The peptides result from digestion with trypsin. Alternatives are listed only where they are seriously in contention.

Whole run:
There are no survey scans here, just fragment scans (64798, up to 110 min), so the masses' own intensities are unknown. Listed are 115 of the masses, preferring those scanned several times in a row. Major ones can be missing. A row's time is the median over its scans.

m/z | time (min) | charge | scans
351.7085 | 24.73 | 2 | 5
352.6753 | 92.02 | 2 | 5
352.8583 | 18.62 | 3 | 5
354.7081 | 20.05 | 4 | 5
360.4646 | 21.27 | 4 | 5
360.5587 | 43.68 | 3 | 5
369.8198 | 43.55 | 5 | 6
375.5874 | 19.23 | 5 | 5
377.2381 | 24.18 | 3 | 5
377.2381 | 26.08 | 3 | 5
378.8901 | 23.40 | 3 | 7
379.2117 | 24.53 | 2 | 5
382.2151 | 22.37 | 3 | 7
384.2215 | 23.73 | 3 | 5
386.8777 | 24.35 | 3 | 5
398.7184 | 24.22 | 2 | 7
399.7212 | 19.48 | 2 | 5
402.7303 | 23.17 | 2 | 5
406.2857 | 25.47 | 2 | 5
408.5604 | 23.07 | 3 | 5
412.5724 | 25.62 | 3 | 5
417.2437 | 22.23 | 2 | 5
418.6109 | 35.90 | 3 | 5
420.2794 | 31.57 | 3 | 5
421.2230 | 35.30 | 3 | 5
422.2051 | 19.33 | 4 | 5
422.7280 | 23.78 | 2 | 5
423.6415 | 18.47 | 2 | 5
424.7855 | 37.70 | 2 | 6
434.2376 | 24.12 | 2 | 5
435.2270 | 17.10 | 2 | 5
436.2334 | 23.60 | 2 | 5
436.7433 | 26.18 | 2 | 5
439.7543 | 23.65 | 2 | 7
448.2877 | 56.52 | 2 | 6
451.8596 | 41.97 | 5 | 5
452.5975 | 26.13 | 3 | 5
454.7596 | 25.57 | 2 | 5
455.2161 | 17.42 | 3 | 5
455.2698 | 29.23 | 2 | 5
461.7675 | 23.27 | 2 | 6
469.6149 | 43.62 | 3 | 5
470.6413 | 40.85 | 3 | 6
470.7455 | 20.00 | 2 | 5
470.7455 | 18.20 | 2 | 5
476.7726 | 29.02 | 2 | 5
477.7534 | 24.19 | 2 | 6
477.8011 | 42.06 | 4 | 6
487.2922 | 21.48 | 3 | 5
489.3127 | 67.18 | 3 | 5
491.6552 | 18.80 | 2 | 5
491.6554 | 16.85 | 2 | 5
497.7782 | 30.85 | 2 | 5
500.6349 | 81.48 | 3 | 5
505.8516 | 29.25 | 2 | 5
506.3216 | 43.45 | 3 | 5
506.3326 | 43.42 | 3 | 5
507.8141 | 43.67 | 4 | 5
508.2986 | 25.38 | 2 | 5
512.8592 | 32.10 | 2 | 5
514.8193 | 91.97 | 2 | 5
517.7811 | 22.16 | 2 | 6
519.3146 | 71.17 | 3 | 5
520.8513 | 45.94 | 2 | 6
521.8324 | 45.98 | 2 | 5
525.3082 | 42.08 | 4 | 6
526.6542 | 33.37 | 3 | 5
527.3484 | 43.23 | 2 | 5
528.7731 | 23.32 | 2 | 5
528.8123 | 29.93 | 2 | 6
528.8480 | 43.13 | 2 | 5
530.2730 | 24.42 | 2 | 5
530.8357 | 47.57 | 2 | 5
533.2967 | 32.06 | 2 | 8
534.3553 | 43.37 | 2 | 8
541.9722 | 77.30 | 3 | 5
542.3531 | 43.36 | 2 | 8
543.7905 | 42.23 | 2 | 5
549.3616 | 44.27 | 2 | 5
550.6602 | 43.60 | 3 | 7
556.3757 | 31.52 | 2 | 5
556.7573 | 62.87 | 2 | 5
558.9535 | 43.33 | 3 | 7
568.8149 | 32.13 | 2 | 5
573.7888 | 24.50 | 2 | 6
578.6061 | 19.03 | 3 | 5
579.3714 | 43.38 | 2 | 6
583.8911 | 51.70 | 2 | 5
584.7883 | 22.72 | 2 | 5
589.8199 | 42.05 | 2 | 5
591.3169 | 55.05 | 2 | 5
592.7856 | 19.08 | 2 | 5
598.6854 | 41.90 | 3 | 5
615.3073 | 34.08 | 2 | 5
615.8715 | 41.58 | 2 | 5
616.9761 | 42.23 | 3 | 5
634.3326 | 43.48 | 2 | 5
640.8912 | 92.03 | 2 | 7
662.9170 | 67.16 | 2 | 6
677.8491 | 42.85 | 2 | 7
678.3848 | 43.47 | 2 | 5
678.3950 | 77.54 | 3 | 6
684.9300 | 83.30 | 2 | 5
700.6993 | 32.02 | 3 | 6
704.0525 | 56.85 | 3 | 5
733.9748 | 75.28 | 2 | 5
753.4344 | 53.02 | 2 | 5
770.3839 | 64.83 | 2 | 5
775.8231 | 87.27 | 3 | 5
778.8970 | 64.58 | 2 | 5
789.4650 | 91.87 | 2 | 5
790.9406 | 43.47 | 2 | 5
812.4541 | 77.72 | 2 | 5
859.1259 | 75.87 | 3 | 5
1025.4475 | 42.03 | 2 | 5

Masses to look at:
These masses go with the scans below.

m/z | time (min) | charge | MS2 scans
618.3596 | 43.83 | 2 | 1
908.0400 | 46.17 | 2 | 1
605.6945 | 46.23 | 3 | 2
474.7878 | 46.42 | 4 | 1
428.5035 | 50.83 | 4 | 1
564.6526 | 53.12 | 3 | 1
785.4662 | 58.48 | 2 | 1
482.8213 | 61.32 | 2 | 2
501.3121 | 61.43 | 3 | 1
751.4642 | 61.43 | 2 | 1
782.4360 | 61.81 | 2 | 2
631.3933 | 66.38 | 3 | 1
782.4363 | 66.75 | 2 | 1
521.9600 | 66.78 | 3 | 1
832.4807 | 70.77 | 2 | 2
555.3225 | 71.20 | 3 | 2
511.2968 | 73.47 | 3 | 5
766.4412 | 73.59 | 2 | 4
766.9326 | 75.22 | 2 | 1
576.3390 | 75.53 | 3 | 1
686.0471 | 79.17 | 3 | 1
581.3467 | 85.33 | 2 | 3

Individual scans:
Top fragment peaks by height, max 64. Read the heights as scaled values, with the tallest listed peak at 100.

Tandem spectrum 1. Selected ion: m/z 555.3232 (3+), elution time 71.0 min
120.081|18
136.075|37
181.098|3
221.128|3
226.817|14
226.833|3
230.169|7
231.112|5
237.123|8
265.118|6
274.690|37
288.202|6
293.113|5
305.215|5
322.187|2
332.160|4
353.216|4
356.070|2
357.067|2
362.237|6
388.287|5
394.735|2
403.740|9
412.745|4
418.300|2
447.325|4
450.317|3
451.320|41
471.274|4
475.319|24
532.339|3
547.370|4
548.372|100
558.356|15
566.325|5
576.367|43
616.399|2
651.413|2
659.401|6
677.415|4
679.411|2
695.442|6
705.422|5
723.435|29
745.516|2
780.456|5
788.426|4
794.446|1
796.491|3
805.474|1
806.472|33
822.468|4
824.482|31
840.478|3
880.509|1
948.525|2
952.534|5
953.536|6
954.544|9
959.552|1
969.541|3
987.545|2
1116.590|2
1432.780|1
Assigned peaks: 451.320 (y1+); 548.372 (y2+); 274.690 (y2++); 677.415 (y3+); 840.478 (y4+); 362.237 (b1+); 475.319 (b2+); 576.367 (b3+); 723.435 (b4+); 824.482 (b5+); 987.545 (b6+); 1116.590 (b7+); 659.401 (y3-H2O+); 822.468 (y4-H2O+); 558.356 (b3-H2O+); 705.422 (b4-H2O+); 806.472 (b5-H2O+); 969.541 (b6-H2O+); 447.325 (a2+); 695.442 (a4+); 796.491 (a5+); 959.552 (a6+); 237.123 (int(TY-CO)); 265.118 (int(TY)); 293.113 (int(YE)); 120.081 (imm F); 136.075 (imm Y); 305.215 (whole tag)
Rank 1: [TMTpro]-GLTFTYEPK[TMTpro] (99%)

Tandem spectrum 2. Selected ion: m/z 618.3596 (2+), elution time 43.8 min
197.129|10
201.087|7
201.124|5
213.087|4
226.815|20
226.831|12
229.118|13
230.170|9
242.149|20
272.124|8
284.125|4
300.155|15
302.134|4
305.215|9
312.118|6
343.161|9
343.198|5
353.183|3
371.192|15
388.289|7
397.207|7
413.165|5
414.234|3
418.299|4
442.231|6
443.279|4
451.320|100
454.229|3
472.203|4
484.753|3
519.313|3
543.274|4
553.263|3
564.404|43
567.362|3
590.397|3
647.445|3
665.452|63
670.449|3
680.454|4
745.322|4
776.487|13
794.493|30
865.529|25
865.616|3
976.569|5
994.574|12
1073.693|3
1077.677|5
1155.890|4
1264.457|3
Assigned peaks: 451.320 (y1+); 564.404 (y2+); 665.452 (y3+); 794.493 (y4+); 865.529 (y5+); 994.574 (y6+); 242.149 (b3+); 371.192 (b4+); 442.231 (b5+); 647.445 (y3-H2O+); 776.487 (y4-H2O+); 976.569 (y6-H2O+); 353.183 (b4-H2O+); 553.263 (b6-H2O+); 343.198 (a4+); 414.234 (a5+); 201.087 (int(EA)); 201.124 (int(VE-CO)); 229.118 (int(VE)); 284.125 (int(AET-H2O)); 300.155 (int(AVE)); 302.134 (int(AET)); 305.215 (whole tag)
Rank 1: AAVEAETLK[TMTpro] (99%)

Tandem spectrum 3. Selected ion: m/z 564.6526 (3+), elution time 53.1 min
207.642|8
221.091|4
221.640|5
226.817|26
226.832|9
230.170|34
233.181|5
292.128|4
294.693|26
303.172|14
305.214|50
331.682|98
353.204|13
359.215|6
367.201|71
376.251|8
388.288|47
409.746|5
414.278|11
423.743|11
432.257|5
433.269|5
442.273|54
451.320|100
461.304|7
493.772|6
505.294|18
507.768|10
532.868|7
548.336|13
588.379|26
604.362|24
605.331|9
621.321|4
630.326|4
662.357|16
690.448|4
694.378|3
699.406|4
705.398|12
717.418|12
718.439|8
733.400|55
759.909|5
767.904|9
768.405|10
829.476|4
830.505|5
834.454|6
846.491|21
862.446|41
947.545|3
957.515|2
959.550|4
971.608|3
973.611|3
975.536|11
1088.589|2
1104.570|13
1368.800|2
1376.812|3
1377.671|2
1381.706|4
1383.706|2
Assigned peaks: 451.320 (y1+); 588.379 (y2+); 294.693 (y2++); 717.418 (y3+); 359.215 (y3++); 830.505 (y4+); 959.550 (y5+); 1088.589 (y6+); 376.251 (b1+); 505.294 (b2+); 604.362 (b3+); 733.400 (b4+); 862.446 (b5+); 975.536 (b6+); 1104.570 (b7+); 621.321 (b8++); 699.406 (y3-H2O+); 957.515 (b6-H2O+); 834.454 (a5+); 305.214 (whole tag)
Rank 1: [TMTpro]-AEVEELEHK[TMTpro] (99%)

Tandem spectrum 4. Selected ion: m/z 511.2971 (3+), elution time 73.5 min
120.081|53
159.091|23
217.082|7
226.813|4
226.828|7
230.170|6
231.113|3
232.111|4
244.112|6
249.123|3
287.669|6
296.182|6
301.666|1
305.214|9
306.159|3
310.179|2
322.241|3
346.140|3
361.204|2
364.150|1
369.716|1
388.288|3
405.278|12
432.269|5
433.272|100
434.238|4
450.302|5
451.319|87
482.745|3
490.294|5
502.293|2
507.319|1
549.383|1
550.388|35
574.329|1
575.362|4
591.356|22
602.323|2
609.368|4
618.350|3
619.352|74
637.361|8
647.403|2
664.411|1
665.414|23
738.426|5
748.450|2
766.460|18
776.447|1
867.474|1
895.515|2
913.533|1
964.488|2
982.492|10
Assigned peaks: 451.319 (y1+); 550.388 (y2+); 665.414 (y3+); 766.460 (y4+); 913.533 (y5+); 433.272 (b1+); 619.352 (b2+); 867.474 (b4+); 982.492 (b5+); 647.403 (y3-H2O+); 748.450 (y4-H2O+); 895.515 (y5-H2O+); 602.323 (b2-NH3+); 964.488 (b5-H2O+); 405.278 (a1+); 591.356 (a2+); 738.426 (a3+); 217.082 (int(TD)); 231.113 (int(FT-H2O)); 249.123 (int(FT)); 346.140 (int(FTD-H2O)); 364.150 (int(FTD)); 120.081 (imm F); 159.091 (imm W); 305.214 (whole tag)
Rank 1: [TMTpro]-QWFTDVK[TMTpro] (99%)

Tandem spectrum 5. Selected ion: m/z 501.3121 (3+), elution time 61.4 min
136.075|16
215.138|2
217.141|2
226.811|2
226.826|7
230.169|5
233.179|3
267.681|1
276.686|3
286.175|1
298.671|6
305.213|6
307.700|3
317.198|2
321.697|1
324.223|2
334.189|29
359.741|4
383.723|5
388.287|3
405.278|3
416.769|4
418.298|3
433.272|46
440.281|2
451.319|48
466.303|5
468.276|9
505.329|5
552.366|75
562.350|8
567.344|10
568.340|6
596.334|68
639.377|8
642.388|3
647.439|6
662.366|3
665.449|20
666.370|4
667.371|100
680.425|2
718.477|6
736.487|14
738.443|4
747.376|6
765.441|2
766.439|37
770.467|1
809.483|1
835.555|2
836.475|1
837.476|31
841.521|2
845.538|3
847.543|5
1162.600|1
Assigned peaks: 451.319 (y1+); 552.366 (y2+); 276.686 (y2++); 665.449 (y3+); 736.487 (y4+); 835.555 (y5+); 433.272 (b1+); 596.334 (b2+); 667.371 (b3+); 766.439 (b4+); 837.476 (b5+); 267.681 (y2-H2O++); 647.439 (y3-H2O+); 324.223 (y3-H2O++); 718.477 (y4-H2O+); 359.741 (y4-H2O++); 405.278 (a1+); 568.340 (a2+); 639.377 (a3+); 738.443 (a4+); 809.483 (a5+); 215.138 (int(LT)); 286.175 (int(ALT)); 136.075 (imm Y); 305.213 (whole tag)
Rank 1: [TMTpro]-QYAVALTK[TMTpro] (99%)

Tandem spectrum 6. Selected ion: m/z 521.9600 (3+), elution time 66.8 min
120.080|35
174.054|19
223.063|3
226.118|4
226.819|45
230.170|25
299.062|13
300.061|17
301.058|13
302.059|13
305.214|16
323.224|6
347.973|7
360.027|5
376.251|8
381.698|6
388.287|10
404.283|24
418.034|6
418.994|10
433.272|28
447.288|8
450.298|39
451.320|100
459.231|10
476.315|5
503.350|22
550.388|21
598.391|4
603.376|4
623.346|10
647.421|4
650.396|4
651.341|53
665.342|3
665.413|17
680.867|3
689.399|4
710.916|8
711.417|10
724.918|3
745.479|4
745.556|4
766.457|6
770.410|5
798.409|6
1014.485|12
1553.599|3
Against scan 4, this peptide measures about 31.99 Da heavier. Recurring here: scan 4's b1+, y1+, y2+, y3+ and y4+. Shifted by that mass: that scan's b2+ to 651.341, b5+ to 1014.485.
Assigned peaks: 451.320 (y1+); 550.388 (y2+); 665.413 (y3+); 766.457 (y4+); 433.272 (b1+); 651.341 (b2+); 798.409 (b3+); 1014.485 (b5+); 623.346 (a2+); 770.410 (a3+); 120.080 (imm F); 305.214 (whole tag)
Rank 1: [TMTpro]-QW[Dioxidation]FTDVK[TMTpro] (90%)

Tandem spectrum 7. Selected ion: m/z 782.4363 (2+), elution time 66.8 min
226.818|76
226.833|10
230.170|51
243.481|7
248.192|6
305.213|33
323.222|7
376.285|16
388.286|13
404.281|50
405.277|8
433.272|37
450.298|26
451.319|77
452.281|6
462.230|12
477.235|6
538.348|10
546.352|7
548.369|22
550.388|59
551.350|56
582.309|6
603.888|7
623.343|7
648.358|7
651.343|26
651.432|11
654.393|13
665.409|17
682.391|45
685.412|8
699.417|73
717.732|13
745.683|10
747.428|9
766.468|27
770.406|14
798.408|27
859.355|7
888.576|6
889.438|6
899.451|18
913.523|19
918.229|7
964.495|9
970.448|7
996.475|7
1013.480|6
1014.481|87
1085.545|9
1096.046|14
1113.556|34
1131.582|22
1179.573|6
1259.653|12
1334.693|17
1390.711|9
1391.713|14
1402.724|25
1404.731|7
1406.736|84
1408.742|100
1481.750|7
The same neutral mass as scan 6, in a different charge state and at about the same time. Shared peaks include scan 6's b1+, b2+, b3+, b5+, y1+, y2+, y3+ and y4+.
Assigned peaks: 451.319 (y1+); 550.388 (y2+); 665.409 (y3+); 766.468 (y4+); 913.523 (y5+); 1131.582 (y6+); 433.272 (b1+); 651.343 (b2+); 798.408 (b3+); 899.451 (b4+); 1014.481 (b5+); 1113.556 (b6+); 996.475 (b5-H2O+); 405.277 (a1+); 623.343 (a2+); 770.406 (a3+); 305.213 (whole tag)
Rank 1: [TMTpro]-QW[Dioxidation]FTDVK[TMTpro] (90%)

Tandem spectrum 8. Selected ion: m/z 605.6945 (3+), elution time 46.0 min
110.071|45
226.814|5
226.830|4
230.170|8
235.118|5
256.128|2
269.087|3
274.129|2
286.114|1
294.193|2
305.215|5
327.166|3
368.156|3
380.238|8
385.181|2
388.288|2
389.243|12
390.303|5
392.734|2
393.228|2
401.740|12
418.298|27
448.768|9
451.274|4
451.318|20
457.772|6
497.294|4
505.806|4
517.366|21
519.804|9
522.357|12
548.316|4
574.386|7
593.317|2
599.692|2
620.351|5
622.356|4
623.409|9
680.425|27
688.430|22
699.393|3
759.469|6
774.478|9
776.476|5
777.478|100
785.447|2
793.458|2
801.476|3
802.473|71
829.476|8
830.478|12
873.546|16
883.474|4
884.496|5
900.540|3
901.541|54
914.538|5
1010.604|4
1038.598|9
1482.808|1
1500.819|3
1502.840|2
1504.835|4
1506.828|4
Assigned peaks: 451.318 (y1+); 522.357 (y2+); 623.409 (y3+); 680.425 (y4+); 777.478 (y5+); 389.243 (y5++); 914.538 (y6+); 457.772 (y6++); 699.393 (y11++); 418.298 (b1+); 517.366 (b2+); 574.386 (b3+); 688.430 (b4+); 802.473 (b5+); 901.541 (b6+); 1038.598 (b7+); 519.804 (b7++); 759.469 (y5-H2O+); 380.238 (y5-H2O++); 448.768 (y6-H2O++); 785.447 (b5-NH3+); 390.303 (a1+); 774.478 (a5+); 873.546 (a6+); 1010.604 (a7+); 599.692 (parent-H2O+++); 235.118 (int(HP)); 256.128 (int(PGT)); 286.114 (int(GNN)); 327.166 (int(PGTA)); 385.181 (int(VGNN)); 110.071 (imm H); 305.215 (whole tag)
Rank 1: [TMTpro]-IVGNNVHPGTAK[TMTpro] (99%)

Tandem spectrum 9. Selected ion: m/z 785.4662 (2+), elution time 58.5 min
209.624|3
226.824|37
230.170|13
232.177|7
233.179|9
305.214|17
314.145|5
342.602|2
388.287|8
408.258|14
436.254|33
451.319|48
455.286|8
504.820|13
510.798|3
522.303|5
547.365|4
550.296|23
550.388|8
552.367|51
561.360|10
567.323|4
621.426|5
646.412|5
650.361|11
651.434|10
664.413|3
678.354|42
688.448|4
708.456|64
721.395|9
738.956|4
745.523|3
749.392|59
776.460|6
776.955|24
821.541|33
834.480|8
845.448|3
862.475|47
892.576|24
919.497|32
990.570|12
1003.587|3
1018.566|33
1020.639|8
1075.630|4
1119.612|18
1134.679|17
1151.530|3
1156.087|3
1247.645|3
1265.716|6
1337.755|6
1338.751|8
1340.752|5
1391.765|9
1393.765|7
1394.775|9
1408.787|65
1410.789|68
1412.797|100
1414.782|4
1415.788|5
Assigned peaks: 451.319 (y1+); 552.367 (y2+); 651.434 (y3+); 708.456 (y4+); 821.541 (y5+); 892.576 (y6+); 1020.639 (y7+); 1134.679 (y8+); 436.254 (b1+); 550.296 (b2+); 678.354 (b3+); 749.392 (b4+); 862.475 (b5+); 919.497 (b6+); 1018.566 (b7+); 1119.612 (b8+); 845.448 (b5-NH3+); 408.258 (a1+); 522.303 (a2+); 650.361 (a3+); 721.395 (a4+); 834.480 (a5+); 990.570 (a7+); 776.460 (parent-H2O++); 776.955 (parent-NH3++); 314.145 (int(NQA)); 305.214 (whole tag)
Rank 1: [TMTpro]-MNQALGVTK[TMTpro] (99%)

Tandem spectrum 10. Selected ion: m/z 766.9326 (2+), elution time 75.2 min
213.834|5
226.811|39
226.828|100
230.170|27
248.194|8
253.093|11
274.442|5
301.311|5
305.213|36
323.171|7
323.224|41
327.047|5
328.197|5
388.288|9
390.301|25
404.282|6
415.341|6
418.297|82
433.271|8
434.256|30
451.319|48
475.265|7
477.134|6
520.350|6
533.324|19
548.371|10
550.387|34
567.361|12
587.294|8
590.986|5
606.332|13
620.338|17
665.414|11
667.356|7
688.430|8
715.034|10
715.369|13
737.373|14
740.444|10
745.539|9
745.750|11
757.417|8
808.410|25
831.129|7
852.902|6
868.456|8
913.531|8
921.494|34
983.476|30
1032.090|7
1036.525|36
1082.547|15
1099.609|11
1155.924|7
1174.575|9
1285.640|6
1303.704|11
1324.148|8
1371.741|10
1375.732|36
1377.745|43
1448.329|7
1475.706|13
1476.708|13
Against scan 4, this peptide measures about 0.98 Da heavier. The peaks in common include scan 4's y1+, y2+, y3+ and y5+. Moved by the same mass: that scan's b1+ to 434.256, b2+ to 620.338, b4+ to 868.456, b5+ to 983.476.
Assigned peaks: 451.319 (y1+); 550.387 (y2+); 665.414 (y3+); 913.531 (y5+); 1099.609 (y6+); 434.256 (b1+); 620.338 (b2+); 868.456 (b4+); 983.476 (b5+); 1082.547 (b6+); 305.213 (whole tag)
Rank 1: [TMTpro]-Q[Deamidated]WFTDVK[TMTpro] (98%)

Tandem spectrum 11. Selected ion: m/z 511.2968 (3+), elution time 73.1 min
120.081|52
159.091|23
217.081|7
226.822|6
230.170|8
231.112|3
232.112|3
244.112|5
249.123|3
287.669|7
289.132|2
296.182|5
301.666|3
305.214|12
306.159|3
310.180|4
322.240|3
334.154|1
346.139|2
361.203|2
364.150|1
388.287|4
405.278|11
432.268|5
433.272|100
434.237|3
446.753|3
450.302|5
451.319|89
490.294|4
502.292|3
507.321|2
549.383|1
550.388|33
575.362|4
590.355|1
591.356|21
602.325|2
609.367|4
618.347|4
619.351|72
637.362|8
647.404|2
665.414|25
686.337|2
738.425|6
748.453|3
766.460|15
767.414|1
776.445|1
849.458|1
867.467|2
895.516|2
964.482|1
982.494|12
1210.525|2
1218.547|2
Same precursor as scan 4 and at about the same time. Recurring here: that scan's b1+, b2+, b4+, b5+, y1+, y2+, y3+ and y4+.
Assigned peaks: 451.319 (y1+); 550.388 (y2+); 665.414 (y3+); 766.460 (y4+); 433.272 (b1+); 619.351 (b2+); 867.467 (b4+); 982.494 (b5+); 647.404 (y3-H2O+); 748.453 (y4-H2O+); 895.516 (y5-H2O+); 602.325 (b2-NH3+); 849.458 (b4-H2O+); 964.482 (b5-H2O+); 405.278 (a1+); 591.356 (a2+); 738.425 (a3+); 217.081 (int(TD)); 231.112 (int(FT-H2O)); 249.123 (int(FT)); 306.159 (int(WF-CO)); 334.154 (int(WF)); 346.139 (int(FTD-H2O)); 364.150 (int(FTD)); 120.081 (imm F); 159.091 (imm W); 305.214 (whole tag)
Rank 1: [TMTpro]-QWFTDVK[TMTpro] (99%)

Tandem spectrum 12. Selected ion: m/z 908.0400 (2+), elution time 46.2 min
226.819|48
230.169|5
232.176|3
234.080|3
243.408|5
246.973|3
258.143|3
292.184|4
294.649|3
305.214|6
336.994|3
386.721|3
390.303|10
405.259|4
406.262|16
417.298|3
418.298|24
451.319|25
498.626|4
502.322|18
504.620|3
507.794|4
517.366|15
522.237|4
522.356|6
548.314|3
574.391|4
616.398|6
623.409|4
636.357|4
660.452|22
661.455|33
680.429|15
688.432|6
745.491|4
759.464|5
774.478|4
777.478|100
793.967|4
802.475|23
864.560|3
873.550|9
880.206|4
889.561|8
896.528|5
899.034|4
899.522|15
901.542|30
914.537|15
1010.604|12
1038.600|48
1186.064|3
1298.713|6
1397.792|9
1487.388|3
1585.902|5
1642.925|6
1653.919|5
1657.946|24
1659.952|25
Same neutral mass as scan 8, in a different charge state and at about the same time. Recurring here: scan 8's b6+, b7+, y1+, y2+, y3+, y4+, y5+ and y6+.
Assigned peaks: 451.319 (y1+); 522.356 (y2+); 623.409 (y3+); 680.429 (y4+); 777.478 (y5+); 914.537 (y6+); 1298.713 (y10+); 1397.792 (y11+); 418.298 (b1+); 517.366 (b2+); 574.391 (b3+); 688.432 (b4+); 802.475 (b5+); 901.542 (b6+); 1038.600 (b7+); 759.464 (y5-H2O+); 896.528 (y6-H2O+); 390.303 (a1+); 774.478 (a5+); 873.550 (a6+); 1010.604 (a7+); 899.034 (parent-H2O++); 899.522 (parent-NH3++); 305.214 (whole tag)
Rank 1: [TMTpro]-IVGNNVHPGTAK[TMTpro] (99%)

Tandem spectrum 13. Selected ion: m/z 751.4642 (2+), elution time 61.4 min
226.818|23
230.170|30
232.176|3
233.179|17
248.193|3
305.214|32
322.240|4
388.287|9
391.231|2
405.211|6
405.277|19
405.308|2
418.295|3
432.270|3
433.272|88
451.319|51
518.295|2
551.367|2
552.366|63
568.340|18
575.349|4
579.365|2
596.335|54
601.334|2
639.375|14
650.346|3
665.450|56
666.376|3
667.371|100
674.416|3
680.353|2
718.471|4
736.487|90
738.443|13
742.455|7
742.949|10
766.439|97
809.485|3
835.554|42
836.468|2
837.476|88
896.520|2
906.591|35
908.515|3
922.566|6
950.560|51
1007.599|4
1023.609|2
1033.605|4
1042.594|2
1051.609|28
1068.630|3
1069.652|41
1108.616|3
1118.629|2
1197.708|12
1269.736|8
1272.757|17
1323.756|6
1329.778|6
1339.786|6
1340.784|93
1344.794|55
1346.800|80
Same neutral mass as scan 5, in a different charge state and at about the same time. The peaks in common include scan 5's b3+, b4+, b5+, y1+, y2+, y3+, y4+ and y5+.
Assigned peaks: 451.319 (y1+); 552.366 (y2+); 665.450 (y3+); 736.487 (y4+); 835.554 (y5+); 906.591 (y6+); 1069.652 (y7+); 433.272 (b1+); 596.335 (b2+); 667.371 (b3+); 766.439 (b4+); 837.476 (b5+); 950.560 (b6+); 1051.609 (b7+); 718.471 (y4-H2O+); 650.346 (b3-NH3+); 1033.605 (b7-H2O+); 405.277 (a1+); 568.340 (a2+); 639.375 (a3+); 738.443 (a4+); 809.485 (a5+); 922.566 (a6+); 1023.609 (a7+); 742.455 (parent-H2O++); 742.949 (parent-NH3++); 405.211 (int(YAVA)); 305.214 (whole tag)
Rank 1: [TMTpro]-QYAVALTK[TMTpro] (99%)

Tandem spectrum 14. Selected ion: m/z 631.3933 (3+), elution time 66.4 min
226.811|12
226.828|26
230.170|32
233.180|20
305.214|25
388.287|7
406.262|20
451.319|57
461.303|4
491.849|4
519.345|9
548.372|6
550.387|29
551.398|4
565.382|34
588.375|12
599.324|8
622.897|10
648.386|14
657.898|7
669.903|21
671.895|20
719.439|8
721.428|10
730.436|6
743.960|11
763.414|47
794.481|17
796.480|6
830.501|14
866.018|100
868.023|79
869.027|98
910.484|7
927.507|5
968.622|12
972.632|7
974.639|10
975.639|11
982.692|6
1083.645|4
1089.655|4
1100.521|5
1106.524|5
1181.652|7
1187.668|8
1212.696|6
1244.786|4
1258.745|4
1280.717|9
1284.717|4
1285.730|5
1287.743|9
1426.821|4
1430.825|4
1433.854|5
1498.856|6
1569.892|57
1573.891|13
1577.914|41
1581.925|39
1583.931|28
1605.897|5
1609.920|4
Assigned peaks: 451.319 (y1+); 550.387 (y2+); 982.692 (y3+); 491.849 (y3++); 565.382 (y4++); 1244.786 (y5+); 622.897 (y5++); 743.960 (y7++); 406.262 (b1+); 519.345 (b2+); 648.386 (b3+); 763.414 (b4+); 910.484 (b5+); 671.895 (b6++); 721.428 (b7++); 305.214 (whole tag)
Rank 1: [TMTpro]-TLEDFK[TMTpro]VK[TMTpro] (99%)

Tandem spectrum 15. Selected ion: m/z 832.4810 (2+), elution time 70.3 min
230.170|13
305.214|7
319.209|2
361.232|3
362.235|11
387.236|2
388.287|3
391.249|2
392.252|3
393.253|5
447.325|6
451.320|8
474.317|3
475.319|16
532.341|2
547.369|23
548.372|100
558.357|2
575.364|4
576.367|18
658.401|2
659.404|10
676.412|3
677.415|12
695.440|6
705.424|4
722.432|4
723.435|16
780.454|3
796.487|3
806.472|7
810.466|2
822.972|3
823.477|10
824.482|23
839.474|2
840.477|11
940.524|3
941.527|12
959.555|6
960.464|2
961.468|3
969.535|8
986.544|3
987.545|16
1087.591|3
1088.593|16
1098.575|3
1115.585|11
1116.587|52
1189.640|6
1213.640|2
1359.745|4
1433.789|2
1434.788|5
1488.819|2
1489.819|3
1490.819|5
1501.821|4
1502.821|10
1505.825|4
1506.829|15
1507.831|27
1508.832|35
Same neutral mass as scan 1, at another charge. Recurring here: scan 1's b4+, b5+, b6+, b7+, y1+, y2+, y3+ and y4+.
Assigned peaks: 451.320 (y1+); 548.372 (y2+); 677.415 (y3+); 840.477 (y4+); 941.527 (y5+); 1088.593 (y6+); 1189.640 (y7+); 362.235 (b1+); 475.319 (b2+); 576.367 (b3+); 723.435 (b4+); 824.482 (b5+); 987.545 (b6+); 1116.587 (b7+); 1213.640 (b8+); 659.404 (y3-H2O+); 558.357 (b3-H2O+); 705.424 (b4-H2O+); 806.472 (b5-H2O+); 969.535 (b6-H2O+); 1098.575 (b7-H2O+); 447.325 (a2+); 695.440 (a4+); 796.487 (a5+); 959.555 (a6+); 823.477 (parent-H2O++); 305.214 (whole tag)
Rank 1: [TMTpro]-GLTFTYEPK[TMTpro] (99%)

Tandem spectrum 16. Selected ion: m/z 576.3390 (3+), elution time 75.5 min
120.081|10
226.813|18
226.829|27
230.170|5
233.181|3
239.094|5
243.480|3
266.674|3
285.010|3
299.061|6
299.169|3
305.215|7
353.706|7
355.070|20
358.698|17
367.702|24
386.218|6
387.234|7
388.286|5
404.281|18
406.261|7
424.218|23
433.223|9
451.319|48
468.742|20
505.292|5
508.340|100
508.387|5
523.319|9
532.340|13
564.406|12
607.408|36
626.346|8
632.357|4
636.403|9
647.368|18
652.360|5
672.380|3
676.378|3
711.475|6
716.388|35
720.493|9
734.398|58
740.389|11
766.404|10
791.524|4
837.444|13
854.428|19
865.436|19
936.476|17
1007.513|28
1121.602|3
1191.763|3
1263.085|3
Assigned peaks: 451.319 (y1+); 508.340 (y2+); 607.408 (y3+); 720.493 (y4+); 791.524 (y5+); 404.281 (b1+); 532.340 (b2+); 647.368 (b3+); 734.398 (b4+); 865.436 (b5+); 936.476 (b6+); 1007.513 (b7+); 716.388 (b4-H2O+); 837.444 (a5+); 305.215 (whole tag)
Rank 1: [TMTpro]-VQDSMAALVGK[TMTpro] (99%)

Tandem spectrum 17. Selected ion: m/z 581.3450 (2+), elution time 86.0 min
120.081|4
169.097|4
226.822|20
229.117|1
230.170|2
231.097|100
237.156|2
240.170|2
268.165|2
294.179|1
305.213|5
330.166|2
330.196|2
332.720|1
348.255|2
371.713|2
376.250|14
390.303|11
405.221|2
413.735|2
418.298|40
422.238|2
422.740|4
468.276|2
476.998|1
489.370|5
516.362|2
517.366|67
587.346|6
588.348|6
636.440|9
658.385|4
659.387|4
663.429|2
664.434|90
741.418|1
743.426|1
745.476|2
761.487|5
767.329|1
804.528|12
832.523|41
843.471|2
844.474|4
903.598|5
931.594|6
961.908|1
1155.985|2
Assigned peaks: 231.097 (y2+); 330.166 (y3+); 418.298 (b1+); 517.366 (b2+); 664.434 (b3+); 761.487 (b4+); 832.523 (b5+); 931.594 (b6+); 390.303 (a1+); 489.370 (a2+); 636.440 (a3+); 804.528 (a5+); 903.598 (a6+); 169.097 (int(PA)); 268.165 (int(PAV)); 120.081 (imm F); 305.213 (whole tag)
Rank 1: [TMTpro]-LVFPAVPD (98%)

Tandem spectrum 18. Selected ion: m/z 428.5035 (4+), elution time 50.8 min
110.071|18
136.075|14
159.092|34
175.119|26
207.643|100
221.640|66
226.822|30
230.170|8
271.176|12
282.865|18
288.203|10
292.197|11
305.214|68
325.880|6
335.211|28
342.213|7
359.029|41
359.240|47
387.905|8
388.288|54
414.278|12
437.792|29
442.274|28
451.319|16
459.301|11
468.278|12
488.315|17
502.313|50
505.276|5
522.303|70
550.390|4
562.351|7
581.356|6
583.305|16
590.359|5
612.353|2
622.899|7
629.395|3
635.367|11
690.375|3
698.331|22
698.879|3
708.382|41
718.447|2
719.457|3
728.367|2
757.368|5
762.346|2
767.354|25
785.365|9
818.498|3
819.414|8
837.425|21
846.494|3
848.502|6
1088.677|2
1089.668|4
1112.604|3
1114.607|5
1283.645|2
Assigned peaks: 175.119 (y1+); 288.203 (y2+); 359.240 (y3+); 522.303 (y4+); 708.382 (y5+); 837.425 (y6+); 635.367 (y7++); 442.274 (b1+); 221.640 (b1++); 437.792 (b2++); 292.197 (b2+++); 502.313 (b3++); 335.211 (b3+++); 271.176 (y2-NH3+); 342.213 (y3-NH3+); 505.276 (y4-NH3+); 819.414 (y6-H2O+); 414.278 (a1+); 562.351 (int(K[TMTpro]E)); 110.071 (imm H); 136.075 (imm Y); 159.092 (imm W); 305.214 (whole tag)
Rank 1: [TMTpro]-HK[TMTpro]EWYALR (99%)

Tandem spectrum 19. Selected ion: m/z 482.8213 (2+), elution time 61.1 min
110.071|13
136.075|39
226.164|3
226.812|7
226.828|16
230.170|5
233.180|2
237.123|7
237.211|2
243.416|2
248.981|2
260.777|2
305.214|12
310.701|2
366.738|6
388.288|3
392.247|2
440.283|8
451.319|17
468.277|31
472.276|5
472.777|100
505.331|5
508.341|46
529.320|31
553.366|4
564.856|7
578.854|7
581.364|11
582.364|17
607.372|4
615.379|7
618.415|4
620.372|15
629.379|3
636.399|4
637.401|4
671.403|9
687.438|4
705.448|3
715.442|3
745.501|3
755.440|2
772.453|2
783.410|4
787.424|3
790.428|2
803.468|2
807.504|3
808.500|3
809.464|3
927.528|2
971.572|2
Assigned peaks: none made
Rank 1: none found

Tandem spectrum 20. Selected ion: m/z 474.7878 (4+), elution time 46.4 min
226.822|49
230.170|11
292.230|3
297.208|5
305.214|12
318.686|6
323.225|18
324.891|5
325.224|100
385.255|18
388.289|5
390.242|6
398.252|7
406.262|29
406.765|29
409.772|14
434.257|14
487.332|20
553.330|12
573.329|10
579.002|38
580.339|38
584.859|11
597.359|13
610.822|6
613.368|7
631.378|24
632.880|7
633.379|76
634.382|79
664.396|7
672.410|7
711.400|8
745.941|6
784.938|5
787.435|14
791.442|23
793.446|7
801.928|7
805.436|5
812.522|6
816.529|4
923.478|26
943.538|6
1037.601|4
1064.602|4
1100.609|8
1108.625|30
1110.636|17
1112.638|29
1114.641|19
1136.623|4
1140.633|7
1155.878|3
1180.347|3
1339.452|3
Assigned peaks: 385.255 (y3+); 487.332 (y5++); 325.224 (y5+++); 672.410 (y9++); 745.941 (y10++); 406.262 (b1+); 553.330 (b2+); 711.400 (b4+); 923.478 (b6+); 584.859 (y7-NH3++); 613.368 (y8-NH3++); 305.214 (whole tag)
Rank 1: [TMTpro]-TFTGPN[Deamidated]K[TMTpro]RPLR (98%)

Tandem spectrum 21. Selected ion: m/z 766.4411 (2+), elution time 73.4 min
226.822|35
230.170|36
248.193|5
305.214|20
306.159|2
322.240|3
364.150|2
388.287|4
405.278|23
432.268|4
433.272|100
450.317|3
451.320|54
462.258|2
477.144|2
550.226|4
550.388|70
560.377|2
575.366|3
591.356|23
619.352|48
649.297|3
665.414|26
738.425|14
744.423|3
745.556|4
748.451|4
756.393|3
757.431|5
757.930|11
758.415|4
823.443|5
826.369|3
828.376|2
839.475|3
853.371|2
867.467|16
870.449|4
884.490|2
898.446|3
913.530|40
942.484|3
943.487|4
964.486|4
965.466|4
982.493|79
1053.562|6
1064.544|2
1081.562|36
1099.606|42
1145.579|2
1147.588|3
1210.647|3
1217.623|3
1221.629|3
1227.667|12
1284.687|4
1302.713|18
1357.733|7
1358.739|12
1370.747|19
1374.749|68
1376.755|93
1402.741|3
The same neutral mass as scan 11, at another charge and at about the same time. The peaks in common include that scan's b1+, b2+, b4+, b5+, y1+, y2+ and y3+.
Assigned peaks: 451.320 (y1+); 550.388 (y2+); 665.414 (y3+); 913.530 (y5+); 1099.606 (y6+); 433.272 (b1+); 619.352 (b2+); 867.467 (b4+); 982.493 (b5+); 1081.562 (b6+); 748.451 (y4-H2O+); 964.486 (b5-H2O+); 965.466 (b5-NH3+); 1064.544 (b6-NH3+); 405.278 (a1+); 591.356 (a2+); 738.425 (a3+); 839.475 (a4+); 1053.562 (a6+); 757.431 (parent-H2O++); 757.930 (parent-NH3++); 364.150 (int(FTD)); 550.226 (int(WFTD)); 305.214 (whole tag)
Rank 1: [TMTpro]-QWFTDVK[TMTpro] (90%)

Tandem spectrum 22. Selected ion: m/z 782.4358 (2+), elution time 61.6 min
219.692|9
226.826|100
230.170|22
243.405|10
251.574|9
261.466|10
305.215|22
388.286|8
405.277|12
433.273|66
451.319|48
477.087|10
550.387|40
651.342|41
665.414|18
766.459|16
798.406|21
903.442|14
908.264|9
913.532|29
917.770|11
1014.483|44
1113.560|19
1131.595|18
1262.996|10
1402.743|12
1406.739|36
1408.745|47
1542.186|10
The same precursor as scan 7, but 5 min earlier. The peaks in common include that scan's b5+, b6+, y1+, y2+, y3+, y4+, y5+ and y6+.
Assigned peaks: 451.319 (y1+); 550.387 (y2+); 665.414 (y3+); 766.459 (y4+); 913.532 (y5+); 1131.595 (y6+); 433.273 (b1+); 651.342 (b2+); 798.406 (b3+); 1014.483 (b5+); 1113.560 (b6+); 405.277 (a1+); 305.215 (whole tag)
Rank 1: [TMTpro]-QW[Dioxidation]FTDVK[TMTpro] (90%)

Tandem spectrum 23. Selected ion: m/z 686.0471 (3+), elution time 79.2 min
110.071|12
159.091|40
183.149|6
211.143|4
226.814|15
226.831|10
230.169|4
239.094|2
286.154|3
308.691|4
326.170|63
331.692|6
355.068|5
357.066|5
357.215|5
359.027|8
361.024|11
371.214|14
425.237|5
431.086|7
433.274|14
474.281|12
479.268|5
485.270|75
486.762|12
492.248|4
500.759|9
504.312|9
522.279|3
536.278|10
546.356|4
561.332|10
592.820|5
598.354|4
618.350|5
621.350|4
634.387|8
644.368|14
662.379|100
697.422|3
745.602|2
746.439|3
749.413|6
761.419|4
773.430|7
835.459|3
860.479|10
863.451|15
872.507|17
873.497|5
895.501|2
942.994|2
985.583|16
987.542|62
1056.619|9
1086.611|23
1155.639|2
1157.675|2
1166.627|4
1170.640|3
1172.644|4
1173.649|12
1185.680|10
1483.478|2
Assigned peaks: 474.281 (y3+); 773.430 (y6+); 985.583 (y8+); 1056.619 (y9+); 621.350 (b3+); 749.413 (b4+); 863.451 (b5+); 500.759 (b6++); 536.278 (b7++); 592.820 (b8++); 286.154 (y4-H2O++); 492.248 (b6-NH3++); 1166.627 (b8-H2O+); 835.459 (a5+); 110.071 (imm H); 159.091 (imm W)
Rank 1: [TMTpro]-NTTQNHALVLADWLR (99%)

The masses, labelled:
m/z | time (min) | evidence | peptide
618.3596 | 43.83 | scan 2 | AAVEAETLK[TMTpro]
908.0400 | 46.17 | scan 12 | [TMTpro]-IVGNNVHPGTAK[TMTpro]
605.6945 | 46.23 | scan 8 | [TMTpro]-IVGNNVHPGTAK[TMTpro]
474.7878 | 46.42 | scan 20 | [TMTpro]-TFTGPN[Deamidated]K[TMTpro]RPLR
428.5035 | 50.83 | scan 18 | [TMTpro]-HK[TMTpro]EWYALR
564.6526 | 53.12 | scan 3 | [TMTpro]-AEVEELEHK[TMTpro]
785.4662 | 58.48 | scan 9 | [TMTpro]-MNQALGVTK[TMTpro]
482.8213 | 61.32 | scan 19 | unlabelled
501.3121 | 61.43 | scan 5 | [TMTpro]-QYAVALTK[TMTpro]
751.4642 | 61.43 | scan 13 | [TMTpro]-QYAVALTK[TMTpro]
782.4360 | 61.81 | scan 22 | [TMTpro]-QW[Dioxidation]FTDVK[TMTpro]
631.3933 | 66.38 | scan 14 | [TMTpro]-TLEDFK[TMTpro]VK[TMTpro]
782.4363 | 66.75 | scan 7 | [TMTpro]-QW[Dioxidation]FTDVK[TMTpro]
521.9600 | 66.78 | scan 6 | [TMTpro]-QW[Dioxidation]FTDVK[TMTpro]
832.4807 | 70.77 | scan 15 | [TMTpro]-GLTFTYEPK[TMTpro]
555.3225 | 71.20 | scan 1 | [TMTpro]-GLTFTYEPK[TMTpro]
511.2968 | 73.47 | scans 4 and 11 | [TMTpro]-QWFTDVK[TMTpro]
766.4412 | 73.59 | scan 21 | [TMTpro]-QWFTDVK[TMTpro]
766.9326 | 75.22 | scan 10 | [TMTpro]-Q[Deamidated]WFTDVK[TMTpro]
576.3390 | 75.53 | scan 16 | [TMTpro]-VQDSMAALVGK[TMTpro]
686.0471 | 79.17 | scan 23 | [TMTpro]-NTTQNHALVLADWLR
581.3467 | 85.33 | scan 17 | [TMTpro]-LVFPAVPD